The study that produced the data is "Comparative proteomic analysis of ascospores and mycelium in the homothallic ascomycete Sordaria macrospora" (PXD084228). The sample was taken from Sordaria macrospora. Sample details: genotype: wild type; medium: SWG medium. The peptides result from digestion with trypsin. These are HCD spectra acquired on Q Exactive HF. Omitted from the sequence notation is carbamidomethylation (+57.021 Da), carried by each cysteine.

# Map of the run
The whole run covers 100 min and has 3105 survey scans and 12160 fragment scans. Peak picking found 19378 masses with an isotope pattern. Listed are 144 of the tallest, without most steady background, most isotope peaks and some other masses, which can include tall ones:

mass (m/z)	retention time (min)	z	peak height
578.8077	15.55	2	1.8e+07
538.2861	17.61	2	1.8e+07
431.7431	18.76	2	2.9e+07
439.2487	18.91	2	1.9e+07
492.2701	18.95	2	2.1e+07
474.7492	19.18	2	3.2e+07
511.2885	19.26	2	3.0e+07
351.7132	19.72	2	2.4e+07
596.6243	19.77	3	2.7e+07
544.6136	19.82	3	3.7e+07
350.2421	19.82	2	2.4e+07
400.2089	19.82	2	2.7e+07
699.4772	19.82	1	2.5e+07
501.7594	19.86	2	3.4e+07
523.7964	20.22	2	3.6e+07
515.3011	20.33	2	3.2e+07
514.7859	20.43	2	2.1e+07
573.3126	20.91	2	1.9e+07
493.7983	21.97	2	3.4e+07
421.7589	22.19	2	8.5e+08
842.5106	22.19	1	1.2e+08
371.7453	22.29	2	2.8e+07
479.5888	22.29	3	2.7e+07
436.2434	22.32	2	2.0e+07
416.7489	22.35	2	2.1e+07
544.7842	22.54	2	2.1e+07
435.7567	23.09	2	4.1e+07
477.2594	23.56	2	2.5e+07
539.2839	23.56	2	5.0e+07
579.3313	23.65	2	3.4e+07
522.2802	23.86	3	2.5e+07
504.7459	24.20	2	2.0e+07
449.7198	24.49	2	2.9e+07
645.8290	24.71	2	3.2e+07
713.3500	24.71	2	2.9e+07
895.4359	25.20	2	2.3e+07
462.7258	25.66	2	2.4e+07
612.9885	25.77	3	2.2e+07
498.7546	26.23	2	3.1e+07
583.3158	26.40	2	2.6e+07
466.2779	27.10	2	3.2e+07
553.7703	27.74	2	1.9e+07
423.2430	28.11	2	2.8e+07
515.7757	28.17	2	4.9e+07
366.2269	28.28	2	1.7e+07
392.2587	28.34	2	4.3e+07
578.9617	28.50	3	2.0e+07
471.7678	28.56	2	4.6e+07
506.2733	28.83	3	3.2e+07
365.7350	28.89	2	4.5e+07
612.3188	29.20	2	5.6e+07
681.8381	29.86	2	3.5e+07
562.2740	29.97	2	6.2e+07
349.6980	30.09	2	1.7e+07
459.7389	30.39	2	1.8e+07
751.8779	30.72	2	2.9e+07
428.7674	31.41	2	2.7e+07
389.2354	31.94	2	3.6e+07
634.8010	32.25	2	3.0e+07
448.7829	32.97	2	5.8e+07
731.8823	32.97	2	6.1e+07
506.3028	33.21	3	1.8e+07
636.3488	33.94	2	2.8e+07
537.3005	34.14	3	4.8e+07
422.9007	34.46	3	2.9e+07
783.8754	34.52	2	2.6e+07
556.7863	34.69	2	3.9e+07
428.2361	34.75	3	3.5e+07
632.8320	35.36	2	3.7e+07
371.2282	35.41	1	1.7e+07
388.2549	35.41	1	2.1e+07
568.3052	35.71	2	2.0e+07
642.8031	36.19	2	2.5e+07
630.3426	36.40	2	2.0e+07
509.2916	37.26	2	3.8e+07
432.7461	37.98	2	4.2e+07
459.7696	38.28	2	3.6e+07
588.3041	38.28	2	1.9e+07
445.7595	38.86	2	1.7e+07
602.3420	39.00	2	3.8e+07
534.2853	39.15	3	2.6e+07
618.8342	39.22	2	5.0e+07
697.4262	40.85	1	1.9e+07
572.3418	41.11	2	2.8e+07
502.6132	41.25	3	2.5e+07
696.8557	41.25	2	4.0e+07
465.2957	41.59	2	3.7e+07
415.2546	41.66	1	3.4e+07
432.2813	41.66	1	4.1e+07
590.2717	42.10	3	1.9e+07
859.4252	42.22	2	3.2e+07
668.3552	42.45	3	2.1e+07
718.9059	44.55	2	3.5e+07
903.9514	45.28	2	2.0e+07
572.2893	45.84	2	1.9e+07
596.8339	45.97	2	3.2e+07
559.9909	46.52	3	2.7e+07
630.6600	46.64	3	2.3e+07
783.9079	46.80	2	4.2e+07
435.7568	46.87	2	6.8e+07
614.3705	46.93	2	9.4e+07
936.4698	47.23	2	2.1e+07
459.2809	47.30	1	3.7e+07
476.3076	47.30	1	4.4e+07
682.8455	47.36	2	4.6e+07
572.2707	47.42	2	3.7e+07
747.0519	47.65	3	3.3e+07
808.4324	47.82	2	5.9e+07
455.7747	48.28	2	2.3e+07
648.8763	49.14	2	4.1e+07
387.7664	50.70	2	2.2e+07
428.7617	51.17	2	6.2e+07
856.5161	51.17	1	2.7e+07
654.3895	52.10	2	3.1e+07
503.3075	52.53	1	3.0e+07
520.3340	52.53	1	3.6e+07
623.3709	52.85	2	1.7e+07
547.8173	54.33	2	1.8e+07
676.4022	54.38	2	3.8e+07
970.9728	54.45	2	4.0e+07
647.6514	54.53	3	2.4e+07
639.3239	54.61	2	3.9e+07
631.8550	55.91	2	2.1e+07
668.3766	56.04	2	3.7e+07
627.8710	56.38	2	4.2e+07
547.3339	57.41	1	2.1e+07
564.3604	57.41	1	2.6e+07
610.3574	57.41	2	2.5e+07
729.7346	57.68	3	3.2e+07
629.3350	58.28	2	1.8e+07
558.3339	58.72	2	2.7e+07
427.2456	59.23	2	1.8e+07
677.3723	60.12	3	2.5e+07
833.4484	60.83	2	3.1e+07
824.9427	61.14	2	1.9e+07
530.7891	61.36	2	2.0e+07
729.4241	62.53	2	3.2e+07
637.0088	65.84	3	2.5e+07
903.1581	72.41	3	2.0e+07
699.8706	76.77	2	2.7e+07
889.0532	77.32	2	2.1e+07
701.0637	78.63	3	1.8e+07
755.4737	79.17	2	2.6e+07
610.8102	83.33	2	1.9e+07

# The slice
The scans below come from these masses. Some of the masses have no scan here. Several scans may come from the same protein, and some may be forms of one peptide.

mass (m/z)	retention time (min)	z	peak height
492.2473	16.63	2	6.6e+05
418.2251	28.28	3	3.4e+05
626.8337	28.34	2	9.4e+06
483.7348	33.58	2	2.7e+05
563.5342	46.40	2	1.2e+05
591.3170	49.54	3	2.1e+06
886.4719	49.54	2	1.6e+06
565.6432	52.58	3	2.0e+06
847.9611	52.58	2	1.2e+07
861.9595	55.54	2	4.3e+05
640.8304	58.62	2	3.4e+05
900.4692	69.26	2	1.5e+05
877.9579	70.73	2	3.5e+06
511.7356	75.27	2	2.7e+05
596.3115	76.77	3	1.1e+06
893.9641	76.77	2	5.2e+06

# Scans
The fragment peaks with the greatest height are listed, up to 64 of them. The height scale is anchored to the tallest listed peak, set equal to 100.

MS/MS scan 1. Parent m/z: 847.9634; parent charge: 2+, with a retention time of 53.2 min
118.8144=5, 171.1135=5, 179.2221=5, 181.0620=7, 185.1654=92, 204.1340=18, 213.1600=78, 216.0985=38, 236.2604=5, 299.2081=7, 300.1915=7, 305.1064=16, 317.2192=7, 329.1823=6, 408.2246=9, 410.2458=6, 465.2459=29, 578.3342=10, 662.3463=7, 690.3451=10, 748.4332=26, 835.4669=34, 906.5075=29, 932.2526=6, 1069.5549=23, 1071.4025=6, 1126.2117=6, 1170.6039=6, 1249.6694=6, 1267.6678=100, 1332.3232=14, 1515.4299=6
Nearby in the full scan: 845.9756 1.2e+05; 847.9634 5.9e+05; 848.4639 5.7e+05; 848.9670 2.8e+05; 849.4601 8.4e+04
Fragment assignments: int GL at 171.1135, a2 at 185.1654, y2 at 204.1340, b2 at 213.1600, int SQ at 216.0985, b3 at 300.1915, int ASGL at 329.1823, y4 at 408.2246, y5 at 465.2459, y6 at 578.3342, y8 at 748.4332, y9 at 835.4669, y10 at 906.5075, y12 at 1170.6039, y13-18 at 1249.6694, y13 at 1267.6678
Candidates, best first:
1) LVSQPTYASGLIGGFGK (confident)

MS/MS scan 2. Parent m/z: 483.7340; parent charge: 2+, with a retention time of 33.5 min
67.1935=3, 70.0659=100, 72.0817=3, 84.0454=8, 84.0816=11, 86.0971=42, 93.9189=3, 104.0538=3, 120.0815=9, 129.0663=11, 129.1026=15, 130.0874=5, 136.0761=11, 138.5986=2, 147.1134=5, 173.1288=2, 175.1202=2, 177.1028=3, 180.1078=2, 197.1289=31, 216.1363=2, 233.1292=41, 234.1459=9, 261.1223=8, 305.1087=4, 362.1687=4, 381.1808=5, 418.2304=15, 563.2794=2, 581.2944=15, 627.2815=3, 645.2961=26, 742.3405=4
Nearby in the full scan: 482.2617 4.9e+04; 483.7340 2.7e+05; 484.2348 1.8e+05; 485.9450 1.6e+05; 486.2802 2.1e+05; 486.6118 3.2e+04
Fragment assignments: imm P at 70.0659, a1 at 84.0454, imm K-17 at 84.0816, imm L/I at 86.0971, imm M at 104.0538, y1-18 at 129.1026, y1-17 at 130.0874, imm Y at 136.0761, y1 at 147.1134, a2 at 197.1289, y2-18 at 216.1363, int PY-28 at 233.1292, y2 at 234.1459, int PY at 261.1223, y3 at 381.1808, y4-64 at 418.2304, y5-64 at 581.2944, y5-18 at 627.2815, y5 at 645.2961, y6 at 742.3405
Candidates, best first:
1) [Gln->pyro-Glu]-QIPYTM[Oxidation]SK (confident)

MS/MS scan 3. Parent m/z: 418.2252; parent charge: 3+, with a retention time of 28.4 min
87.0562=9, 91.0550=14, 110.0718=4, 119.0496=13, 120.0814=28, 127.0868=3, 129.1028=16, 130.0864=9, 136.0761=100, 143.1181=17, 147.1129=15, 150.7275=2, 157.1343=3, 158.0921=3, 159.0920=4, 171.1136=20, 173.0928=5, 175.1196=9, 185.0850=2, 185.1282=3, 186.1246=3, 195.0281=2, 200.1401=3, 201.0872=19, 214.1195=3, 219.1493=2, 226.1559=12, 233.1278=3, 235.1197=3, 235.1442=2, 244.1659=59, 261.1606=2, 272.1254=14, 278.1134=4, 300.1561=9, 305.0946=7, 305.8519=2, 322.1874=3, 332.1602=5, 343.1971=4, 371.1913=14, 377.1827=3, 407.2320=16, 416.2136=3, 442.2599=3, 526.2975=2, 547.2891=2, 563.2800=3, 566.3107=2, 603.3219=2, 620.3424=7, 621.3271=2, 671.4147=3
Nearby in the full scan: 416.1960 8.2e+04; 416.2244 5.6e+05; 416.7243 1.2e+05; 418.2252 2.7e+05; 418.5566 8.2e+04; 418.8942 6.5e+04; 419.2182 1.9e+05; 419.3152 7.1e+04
Fragment assignments: imm N at 87.0562, y1-18 at 129.1028, y1-17 at 130.0864, imm Y at 136.0761, a2 at 143.1181, y1 at 147.1129, b2 at 171.1136, int AE-28 at 173.0928, int NV-28 at 186.1246, int AE at 201.0872, int NV at 214.1195, y2-18 at 226.1559, y2 at 244.1659, int AEA at 272.1254, int YN at 278.1134, b3 at 300.1561, a4 at 343.1971, b4 at 371.1913, int VYN at 377.1827, y3 at 407.2320, y5 at 620.3424
Candidates, best first:
1) VAEAVYNVYPK (confident)

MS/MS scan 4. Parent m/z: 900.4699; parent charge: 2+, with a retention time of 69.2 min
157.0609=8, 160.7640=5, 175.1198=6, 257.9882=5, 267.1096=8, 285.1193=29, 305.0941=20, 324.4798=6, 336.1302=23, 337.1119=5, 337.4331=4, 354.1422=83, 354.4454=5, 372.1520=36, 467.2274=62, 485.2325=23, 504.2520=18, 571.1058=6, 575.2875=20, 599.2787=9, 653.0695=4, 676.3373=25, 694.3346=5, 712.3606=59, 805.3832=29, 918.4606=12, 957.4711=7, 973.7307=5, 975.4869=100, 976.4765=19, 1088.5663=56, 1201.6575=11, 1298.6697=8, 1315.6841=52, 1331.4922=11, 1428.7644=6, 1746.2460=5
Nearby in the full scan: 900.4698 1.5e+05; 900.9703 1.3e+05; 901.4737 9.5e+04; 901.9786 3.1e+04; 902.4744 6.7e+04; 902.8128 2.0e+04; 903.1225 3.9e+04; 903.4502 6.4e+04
Fragment assignments: b1 at 157.0609, y1 at 175.1198, b2-18 at 267.1096, b2 at 285.1193, b3-18 at 354.1422, b3 at 372.1520, b4-18 at 467.2274, b4 at 485.2325, y4 at 504.2520, y5 at 575.2875, b5 at 599.2787, y6 at 676.3373, b6 at 712.3606, y7 at 805.3832, y8 at 918.4606, y9-18 at 957.4711, y9 at 975.4869, y10 at 1088.5663, y11 at 1201.6575, y12-17 at 1298.6697, y12 at 1315.6841, y13 at 1428.7644
Candidates, best first:
1) [Formyl]-QQSINLLGLETATNNR (fairly confident)

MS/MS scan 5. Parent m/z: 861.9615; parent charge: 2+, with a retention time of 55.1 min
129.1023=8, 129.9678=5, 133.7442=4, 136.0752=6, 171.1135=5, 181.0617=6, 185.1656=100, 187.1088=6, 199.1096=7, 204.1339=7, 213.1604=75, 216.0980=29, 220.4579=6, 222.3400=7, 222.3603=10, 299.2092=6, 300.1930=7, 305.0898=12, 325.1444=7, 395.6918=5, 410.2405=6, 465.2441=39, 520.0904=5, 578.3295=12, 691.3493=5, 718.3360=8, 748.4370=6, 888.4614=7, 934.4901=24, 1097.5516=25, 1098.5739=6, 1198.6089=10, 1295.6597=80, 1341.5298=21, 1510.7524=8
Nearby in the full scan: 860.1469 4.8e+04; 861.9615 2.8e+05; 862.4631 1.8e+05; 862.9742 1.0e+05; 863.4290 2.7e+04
Compared with scan 1, the neutral mass is about 28.00 Da heavier. The peaks in common include scan 1's b2, b3, y2, y5, y6 and y8. Moved by the same mass: that scan's y10 to 934.4901, y12 to 1198.6089, y13 to 1295.6597.
Fragment assignments: y1-18 at 129.1023, imm Y at 136.0752, int GL at 171.1135, a2 at 185.1656, y2-17 at 187.1088, int PT at 199.1096, y2 at 204.1339, b2 at 213.1604, int SQ at 216.0980, b3 at 300.1930, b4-18 at 410.2405, y5 at 465.2441, y6 at 578.3295, y8 at 748.4370, y10 at 934.4901, y11 at 1097.5516, y12 at 1198.6089, y13 at 1295.6597, y15 at 1510.7524
Candidates, best first:
1) LVSQPTYAS[Formyl]GLIGGFGK (fairly confident)

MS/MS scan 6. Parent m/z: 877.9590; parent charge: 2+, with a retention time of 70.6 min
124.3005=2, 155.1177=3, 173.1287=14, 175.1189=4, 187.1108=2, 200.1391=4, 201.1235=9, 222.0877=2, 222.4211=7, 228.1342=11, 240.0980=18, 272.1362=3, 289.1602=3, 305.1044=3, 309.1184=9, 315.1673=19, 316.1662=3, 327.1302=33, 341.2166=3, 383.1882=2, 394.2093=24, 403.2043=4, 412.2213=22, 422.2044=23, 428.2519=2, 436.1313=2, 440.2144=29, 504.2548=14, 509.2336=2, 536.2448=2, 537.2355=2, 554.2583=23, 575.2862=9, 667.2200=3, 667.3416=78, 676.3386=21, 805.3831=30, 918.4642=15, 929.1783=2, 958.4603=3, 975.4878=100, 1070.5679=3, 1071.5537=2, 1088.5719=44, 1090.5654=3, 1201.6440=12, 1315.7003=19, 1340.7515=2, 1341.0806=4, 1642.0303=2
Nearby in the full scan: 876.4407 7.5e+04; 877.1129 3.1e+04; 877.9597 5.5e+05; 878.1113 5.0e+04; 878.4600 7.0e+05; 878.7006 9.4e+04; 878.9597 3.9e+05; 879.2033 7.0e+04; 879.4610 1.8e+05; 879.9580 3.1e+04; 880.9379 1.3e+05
Relative to scan 4, the neutral mass is about 45.02 Da lighter. Shared peaks include that scan's y5, y6, y7, y8, y9, y10, y11 and y12. Moved by the same mass: that scan's b2 to 240.0980, b3 to 327.1302, b4 to 440.2144, b5 to 554.2583, b6 to 667.3416.
Fragment assignments: int SI-28 at 173.1287, y1 at 175.1189, int IN-28 at 200.1391, int SI at 201.1235, b2-18 at 222.0877, int IN at 228.1342, b2 at 240.0980, y2-17 at 272.1362, y2 at 289.1602, b3-18 at 309.1184, int SIN at 315.1673, b3 at 327.1302, int INL at 341.2166, y3 at 403.2043, a4 at 412.2213, b4-18 at 422.2044, int SINL at 428.2519, b4 at 440.2144, y4 at 504.2548, b5-18 at 536.2448, b5-17 at 537.2355, b5 at 554.2583, y5 at 575.2862, b6 at 667.3416, y6 at 676.3386, y7 at 805.3831, y8 at 918.4642, y9-17 at 958.4603, y9 at 975.4878, y10-18 at 1070.5679, y10-17 at 1071.5537, y10 at 1088.5719, y11 at 1201.6440, y12 at 1315.7003
Candidates, best first:
1) [Gln->pyro-Glu]-QQSINLLGLETATNNR (confident)

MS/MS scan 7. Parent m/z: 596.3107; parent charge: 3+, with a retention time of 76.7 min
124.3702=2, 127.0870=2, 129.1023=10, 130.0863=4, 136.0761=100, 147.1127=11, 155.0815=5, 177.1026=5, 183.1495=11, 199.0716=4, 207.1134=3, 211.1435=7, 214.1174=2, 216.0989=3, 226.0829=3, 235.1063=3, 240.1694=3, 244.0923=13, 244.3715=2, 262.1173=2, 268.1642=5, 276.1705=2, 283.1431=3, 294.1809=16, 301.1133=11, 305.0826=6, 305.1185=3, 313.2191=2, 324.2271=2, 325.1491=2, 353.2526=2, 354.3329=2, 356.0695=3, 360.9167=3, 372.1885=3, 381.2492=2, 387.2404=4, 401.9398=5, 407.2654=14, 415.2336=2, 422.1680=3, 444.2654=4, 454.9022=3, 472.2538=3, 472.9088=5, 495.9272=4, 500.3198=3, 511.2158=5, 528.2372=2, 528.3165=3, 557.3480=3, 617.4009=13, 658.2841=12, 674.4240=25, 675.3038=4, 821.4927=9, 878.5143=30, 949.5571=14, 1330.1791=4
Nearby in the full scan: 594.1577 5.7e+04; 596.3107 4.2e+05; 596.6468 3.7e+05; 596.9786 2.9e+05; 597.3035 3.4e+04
Fragment assignments: int GP-28 at 127.0870, y1-18 at 129.1023, y1-17 at 130.0863, imm Y at 136.0761, y1 at 147.1127, int GP at 155.0815, int PI-28 at 183.1495, int YA-28 at 207.1134, int PI at 211.1435, int GVG at 214.1174, a2 at 216.0989, b2-18 at 226.0829, int YA at 235.1063, b2 at 244.0923, int GFG at 262.1173, int GPI at 268.1642, y2-18 at 276.1705, y2 at 294.1809, b3 at 301.1133, int PIL at 324.2271, int GPIL at 381.2492, y3 at 407.2654, int FGPI at 415.2336, b6-17 at 511.2158, b6 at 528.2372, y5 at 617.4009, b7-17 at 658.2841, y6 at 674.4240, b7 at 675.3038, y7 at 821.4927, y8 at 878.5143, y9 at 949.5571
Candidates, best first:
1) NEGVGAFYAGFGPILFK (confident)

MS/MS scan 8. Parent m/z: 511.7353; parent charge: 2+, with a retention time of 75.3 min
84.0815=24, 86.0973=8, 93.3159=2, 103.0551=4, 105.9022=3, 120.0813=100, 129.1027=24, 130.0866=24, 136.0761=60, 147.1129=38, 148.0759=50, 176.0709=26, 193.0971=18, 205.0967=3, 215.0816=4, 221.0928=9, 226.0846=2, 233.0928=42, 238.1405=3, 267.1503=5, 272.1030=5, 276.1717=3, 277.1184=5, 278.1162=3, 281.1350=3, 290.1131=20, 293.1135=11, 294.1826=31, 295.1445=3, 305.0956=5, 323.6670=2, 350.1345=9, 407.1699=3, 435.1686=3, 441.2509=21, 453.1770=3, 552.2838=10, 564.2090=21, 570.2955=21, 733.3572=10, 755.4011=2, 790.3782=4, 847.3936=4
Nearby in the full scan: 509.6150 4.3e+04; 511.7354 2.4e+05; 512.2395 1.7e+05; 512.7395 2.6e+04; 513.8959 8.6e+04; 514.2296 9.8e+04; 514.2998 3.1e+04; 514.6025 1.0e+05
Fragment assignments: imm K-17 at 84.0815, imm F at 120.0813, y1-18 at 129.1027, y1-17 at 130.0866, imm Y at 136.0761, y1 at 147.1129, a1 at 148.0759, b1 at 176.0709, int GY-28 at 193.0971, a2 at 205.0967, b2-18 at 215.0816, int GY at 221.0928, b2 at 233.0928, int FF-28 at 267.1503, b3-18 at 272.1030, y2-18 at 276.1717, int EF at 277.1184, int GGY at 278.1162, b3 at 290.1131, int YE at 293.1135, y2 at 294.1826, int FF at 295.1445, int GYE at 350.1345, b4-18 at 435.1686, y3 at 441.2509, b4 at 453.1770, y4-18 at 552.2838, b5-18 at 564.2090, y4 at 570.2955, y5 at 733.3572, y6 at 790.3782, y7 at 847.3936
Candidates, best first:
1) [Formyl]-FGGYEFFK (fairly confident)

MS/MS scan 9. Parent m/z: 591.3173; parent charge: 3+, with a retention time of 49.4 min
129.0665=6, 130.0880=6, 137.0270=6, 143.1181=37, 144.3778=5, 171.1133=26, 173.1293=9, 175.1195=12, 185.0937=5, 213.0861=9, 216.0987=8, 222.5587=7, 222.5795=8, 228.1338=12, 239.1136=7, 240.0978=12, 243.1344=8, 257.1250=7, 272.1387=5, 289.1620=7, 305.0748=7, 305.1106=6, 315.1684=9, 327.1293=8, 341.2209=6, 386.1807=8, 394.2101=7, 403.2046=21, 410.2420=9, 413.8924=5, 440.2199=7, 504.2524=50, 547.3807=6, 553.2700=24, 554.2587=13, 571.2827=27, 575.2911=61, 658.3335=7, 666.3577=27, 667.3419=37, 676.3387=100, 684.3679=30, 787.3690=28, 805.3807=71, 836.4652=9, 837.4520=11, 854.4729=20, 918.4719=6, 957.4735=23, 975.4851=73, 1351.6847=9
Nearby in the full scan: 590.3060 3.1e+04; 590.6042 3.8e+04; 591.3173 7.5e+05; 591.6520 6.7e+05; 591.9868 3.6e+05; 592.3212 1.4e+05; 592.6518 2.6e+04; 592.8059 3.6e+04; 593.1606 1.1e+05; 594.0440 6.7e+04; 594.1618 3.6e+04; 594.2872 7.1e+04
Against scan 6, this peptide measures about 17.03 Da heavier. Shared peaks include scan 6's y2, y3, y4, y5, y6, y7, y8 and y9. Moved by the same mass: that scan's b2 to 257.1250, b5 to 571.2827, b6 to 684.3679.
Fragment assignments: int LG-28 at 143.1181, int LG at 171.1133, y1 at 175.1195, int QS at 216.0987, int IN at 228.1338, b2-18 at 239.1136, b2-17 at 240.0978, int LE at 243.1344, b2 at 257.1250, y2-17 at 272.1387, y2 at 289.1620, int SIN at 315.1684, b3-17 at 327.1293, int INL at 341.2209, y3-17 at 386.1807, y3 at 403.2046, y4 at 504.2524, b5-18 at 553.2700, b5-17 at 554.2587, b5 at 571.2827, y5 at 575.2911, y6-18 at 658.3335, b6-18 at 666.3577, b6-17 at 667.3419, y6 at 676.3387, b6 at 684.3679, y7-18 at 787.3690, y7 at 805.3807, b8-18 at 836.4652, b8-17 at 837.4520, b8 at 854.4729, y8 at 918.4719, y9-18 at 957.4735, y9 at 975.4851
Candidates, best first:
1) QQSINLLGLETATNNR (confident)

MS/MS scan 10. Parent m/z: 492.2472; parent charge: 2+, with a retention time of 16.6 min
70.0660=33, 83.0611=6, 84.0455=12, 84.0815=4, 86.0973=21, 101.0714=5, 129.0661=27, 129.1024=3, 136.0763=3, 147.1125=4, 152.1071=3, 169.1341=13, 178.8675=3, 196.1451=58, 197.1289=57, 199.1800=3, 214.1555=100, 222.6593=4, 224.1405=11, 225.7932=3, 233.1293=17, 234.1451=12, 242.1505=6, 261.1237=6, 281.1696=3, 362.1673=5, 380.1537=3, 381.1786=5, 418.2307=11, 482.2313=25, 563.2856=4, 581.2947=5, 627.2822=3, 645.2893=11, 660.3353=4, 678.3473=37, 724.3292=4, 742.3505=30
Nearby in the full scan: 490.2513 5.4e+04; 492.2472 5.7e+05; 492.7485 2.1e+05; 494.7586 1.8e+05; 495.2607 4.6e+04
Against scan 2, the neutral mass is about 17.03 Da heavier. Recurring here: scan 2's y1, y2, y3, y5 and y6.
Fragment assignments: imm P at 70.0660, imm Q-17 at 84.0455, imm K-17 at 84.0815, imm L/I at 86.0973, a1 at 101.0714, y1-18 at 129.1024, imm Y at 136.0763, y1 at 147.1125, a2 at 214.1555, b2-18 at 224.1405, int PY-28 at 233.1293, y2 at 234.1451, b2 at 242.1505, int PY at 261.1237, y3 at 381.1786, y4-64 at 418.2307, y4 at 482.2313, y5-64 at 581.2947, y5-18 at 627.2822, y5 at 645.2893, y6-64 at 678.3473, y6-18 at 724.3292, y6 at 742.3505
Candidates, best first:
1) QIPYTM[Oxidation]SK (confident)

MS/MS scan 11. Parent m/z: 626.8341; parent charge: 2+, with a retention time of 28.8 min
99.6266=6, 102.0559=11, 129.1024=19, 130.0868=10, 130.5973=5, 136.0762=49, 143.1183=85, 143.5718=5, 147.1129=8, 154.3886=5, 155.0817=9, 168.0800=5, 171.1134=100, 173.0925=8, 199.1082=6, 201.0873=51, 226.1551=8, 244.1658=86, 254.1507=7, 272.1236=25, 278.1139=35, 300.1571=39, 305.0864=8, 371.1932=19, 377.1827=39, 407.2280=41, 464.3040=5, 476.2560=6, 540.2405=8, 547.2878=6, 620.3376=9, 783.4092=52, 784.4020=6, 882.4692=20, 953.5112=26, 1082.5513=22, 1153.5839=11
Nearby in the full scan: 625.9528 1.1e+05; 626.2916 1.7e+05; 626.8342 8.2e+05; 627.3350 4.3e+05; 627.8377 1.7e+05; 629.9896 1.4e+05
Same neutral mass as scan 3, in a different charge state and at about the same time. The peaks in common include that scan's b2, b3, b4, y1, y2, y3 and y5.
Fragment assignments: imm E at 102.0559, y1-18 at 129.1024, y1-17 at 130.0868, imm Y at 136.0762, a2 at 143.1183, y1 at 147.1129, b2 at 171.1134, int AE-28 at 173.0925, int AE at 201.0873, y2-18 at 226.1551, y2 at 244.1658, int AEA at 272.1236, int YN at 278.1139, b3 at 300.1571, b4 at 371.1932, int VYN at 377.1827, y3 at 407.2280, y5 at 620.3376, y6 at 783.4092, y7 at 882.4692, y8 at 953.5112, y9 at 1082.5513, y10 at 1153.5839
Candidates, best first:
1) VAEAVYNVYPK (confident)

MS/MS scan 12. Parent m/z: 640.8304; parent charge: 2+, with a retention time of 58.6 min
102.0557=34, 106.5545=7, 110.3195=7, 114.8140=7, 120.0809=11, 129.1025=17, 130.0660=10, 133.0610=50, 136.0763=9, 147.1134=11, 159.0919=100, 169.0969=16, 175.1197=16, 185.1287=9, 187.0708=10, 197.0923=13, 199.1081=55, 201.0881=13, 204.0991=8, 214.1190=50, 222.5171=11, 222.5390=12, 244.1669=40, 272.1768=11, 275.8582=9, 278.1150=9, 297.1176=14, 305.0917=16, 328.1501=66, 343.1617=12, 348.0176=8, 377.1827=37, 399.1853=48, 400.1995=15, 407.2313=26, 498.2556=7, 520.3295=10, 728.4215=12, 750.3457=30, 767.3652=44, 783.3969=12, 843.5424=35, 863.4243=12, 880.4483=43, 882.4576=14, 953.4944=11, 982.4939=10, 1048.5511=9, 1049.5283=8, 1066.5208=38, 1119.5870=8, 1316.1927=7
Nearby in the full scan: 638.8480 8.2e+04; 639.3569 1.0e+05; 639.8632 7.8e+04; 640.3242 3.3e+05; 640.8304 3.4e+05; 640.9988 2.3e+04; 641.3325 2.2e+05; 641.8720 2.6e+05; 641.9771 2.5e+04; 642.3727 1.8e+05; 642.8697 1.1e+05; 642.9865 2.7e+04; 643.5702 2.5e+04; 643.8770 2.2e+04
Against scan 3, this peptide measures about 27.99 Da heavier. Shared peaks include that scan's y1, y2 and y3. Shifted by that mass: scan 3's b2 to 199.1081, b3 to 328.1501, b4 to 399.1853.
Fragment assignments: imm E at 102.0557, y1-18 at 129.1025, imm Y at 136.0763, y1 at 147.1134, b2 at 199.1081, y2 at 244.1669, b3 at 328.1501, int VYN at 377.1827, b4 at 399.1853, y3 at 407.2313, b5 at 498.2556, y6 at 783.3969, y7 at 882.4576, y8 at 953.4944
Candidates, best first:
1) [Formyl]-VAEAVYNVYPK (fairly confident)

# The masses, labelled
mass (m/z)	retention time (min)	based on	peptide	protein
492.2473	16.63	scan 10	QIPYTM[Oxidation]SK	Mitochondrial phosphate carrier protein (A0A8S8ZS97)
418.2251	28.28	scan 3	VAEAVYNVYPK	Mitochondrial phosphate carrier protein (A0A8S8ZS97)
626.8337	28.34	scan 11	VAEAVYNVYPK	Mitochondrial phosphate carrier protein (A0A8S8ZS97)
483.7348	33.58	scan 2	[Gln->pyro-Glu]-QIPYTM[Oxidation]SK	Mitochondrial phosphate carrier protein (A0A8S8ZS97)
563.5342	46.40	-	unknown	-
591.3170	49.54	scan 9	QQSINLLGLETATNNR	Mitochondrial phosphate carrier protein (A0A8S8ZS97)
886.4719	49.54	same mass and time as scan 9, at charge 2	QQSINLLGLETATNNR	Mitochondrial phosphate carrier protein (A0A8S8ZS97)
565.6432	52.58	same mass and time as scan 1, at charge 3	LVSQPTYASGLIGGFGK	Mitochondrial phosphate carrier protein (A0A8S8ZS97)
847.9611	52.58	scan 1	LVSQPTYASGLIGGFGK	Mitochondrial phosphate carrier protein (A0A8S8ZS97)
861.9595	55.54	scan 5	LVSQPTYAS[Formyl]GLIGGFGK	Mitochondrial phosphate carrier protein (A0A8S8ZS97)
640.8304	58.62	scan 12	[Formyl]-VAEAVYNVYPK	Mitochondrial phosphate carrier protein (A0A8S8ZS97)
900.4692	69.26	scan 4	[Formyl]-QQSINLLGLETATNNR	Mitochondrial phosphate carrier protein (A0A8S8ZS97)
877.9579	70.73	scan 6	[Gln->pyro-Glu]-QQSINLLGLETATNNR	Mitochondrial phosphate carrier protein (A0A8S8ZS97)
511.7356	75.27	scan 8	[Formyl]-FGGYEFFK	Mitochondrial phosphate carrier protein (A0A8S8ZS97)
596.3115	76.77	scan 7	NEGVGAFYAGFGPILFK	Mitochondrial phosphate carrier protein (A0A8S8ZS97)
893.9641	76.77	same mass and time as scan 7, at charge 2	NEGVGAFYAGFGPILFK	Mitochondrial phosphate carrier protein (A0A8S8ZS97)

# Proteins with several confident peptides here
- Scans 1, 2, 3, 4, 5, 6, 7, 8, 9, 10, 11 and 12: 6 peptides of Mitochondrial phosphate carrier protein (SMACR_04143, A0A8S8ZS97). These scans cover residues 103-126, 155-171, 175-199 and 206-216 of its 319 residues.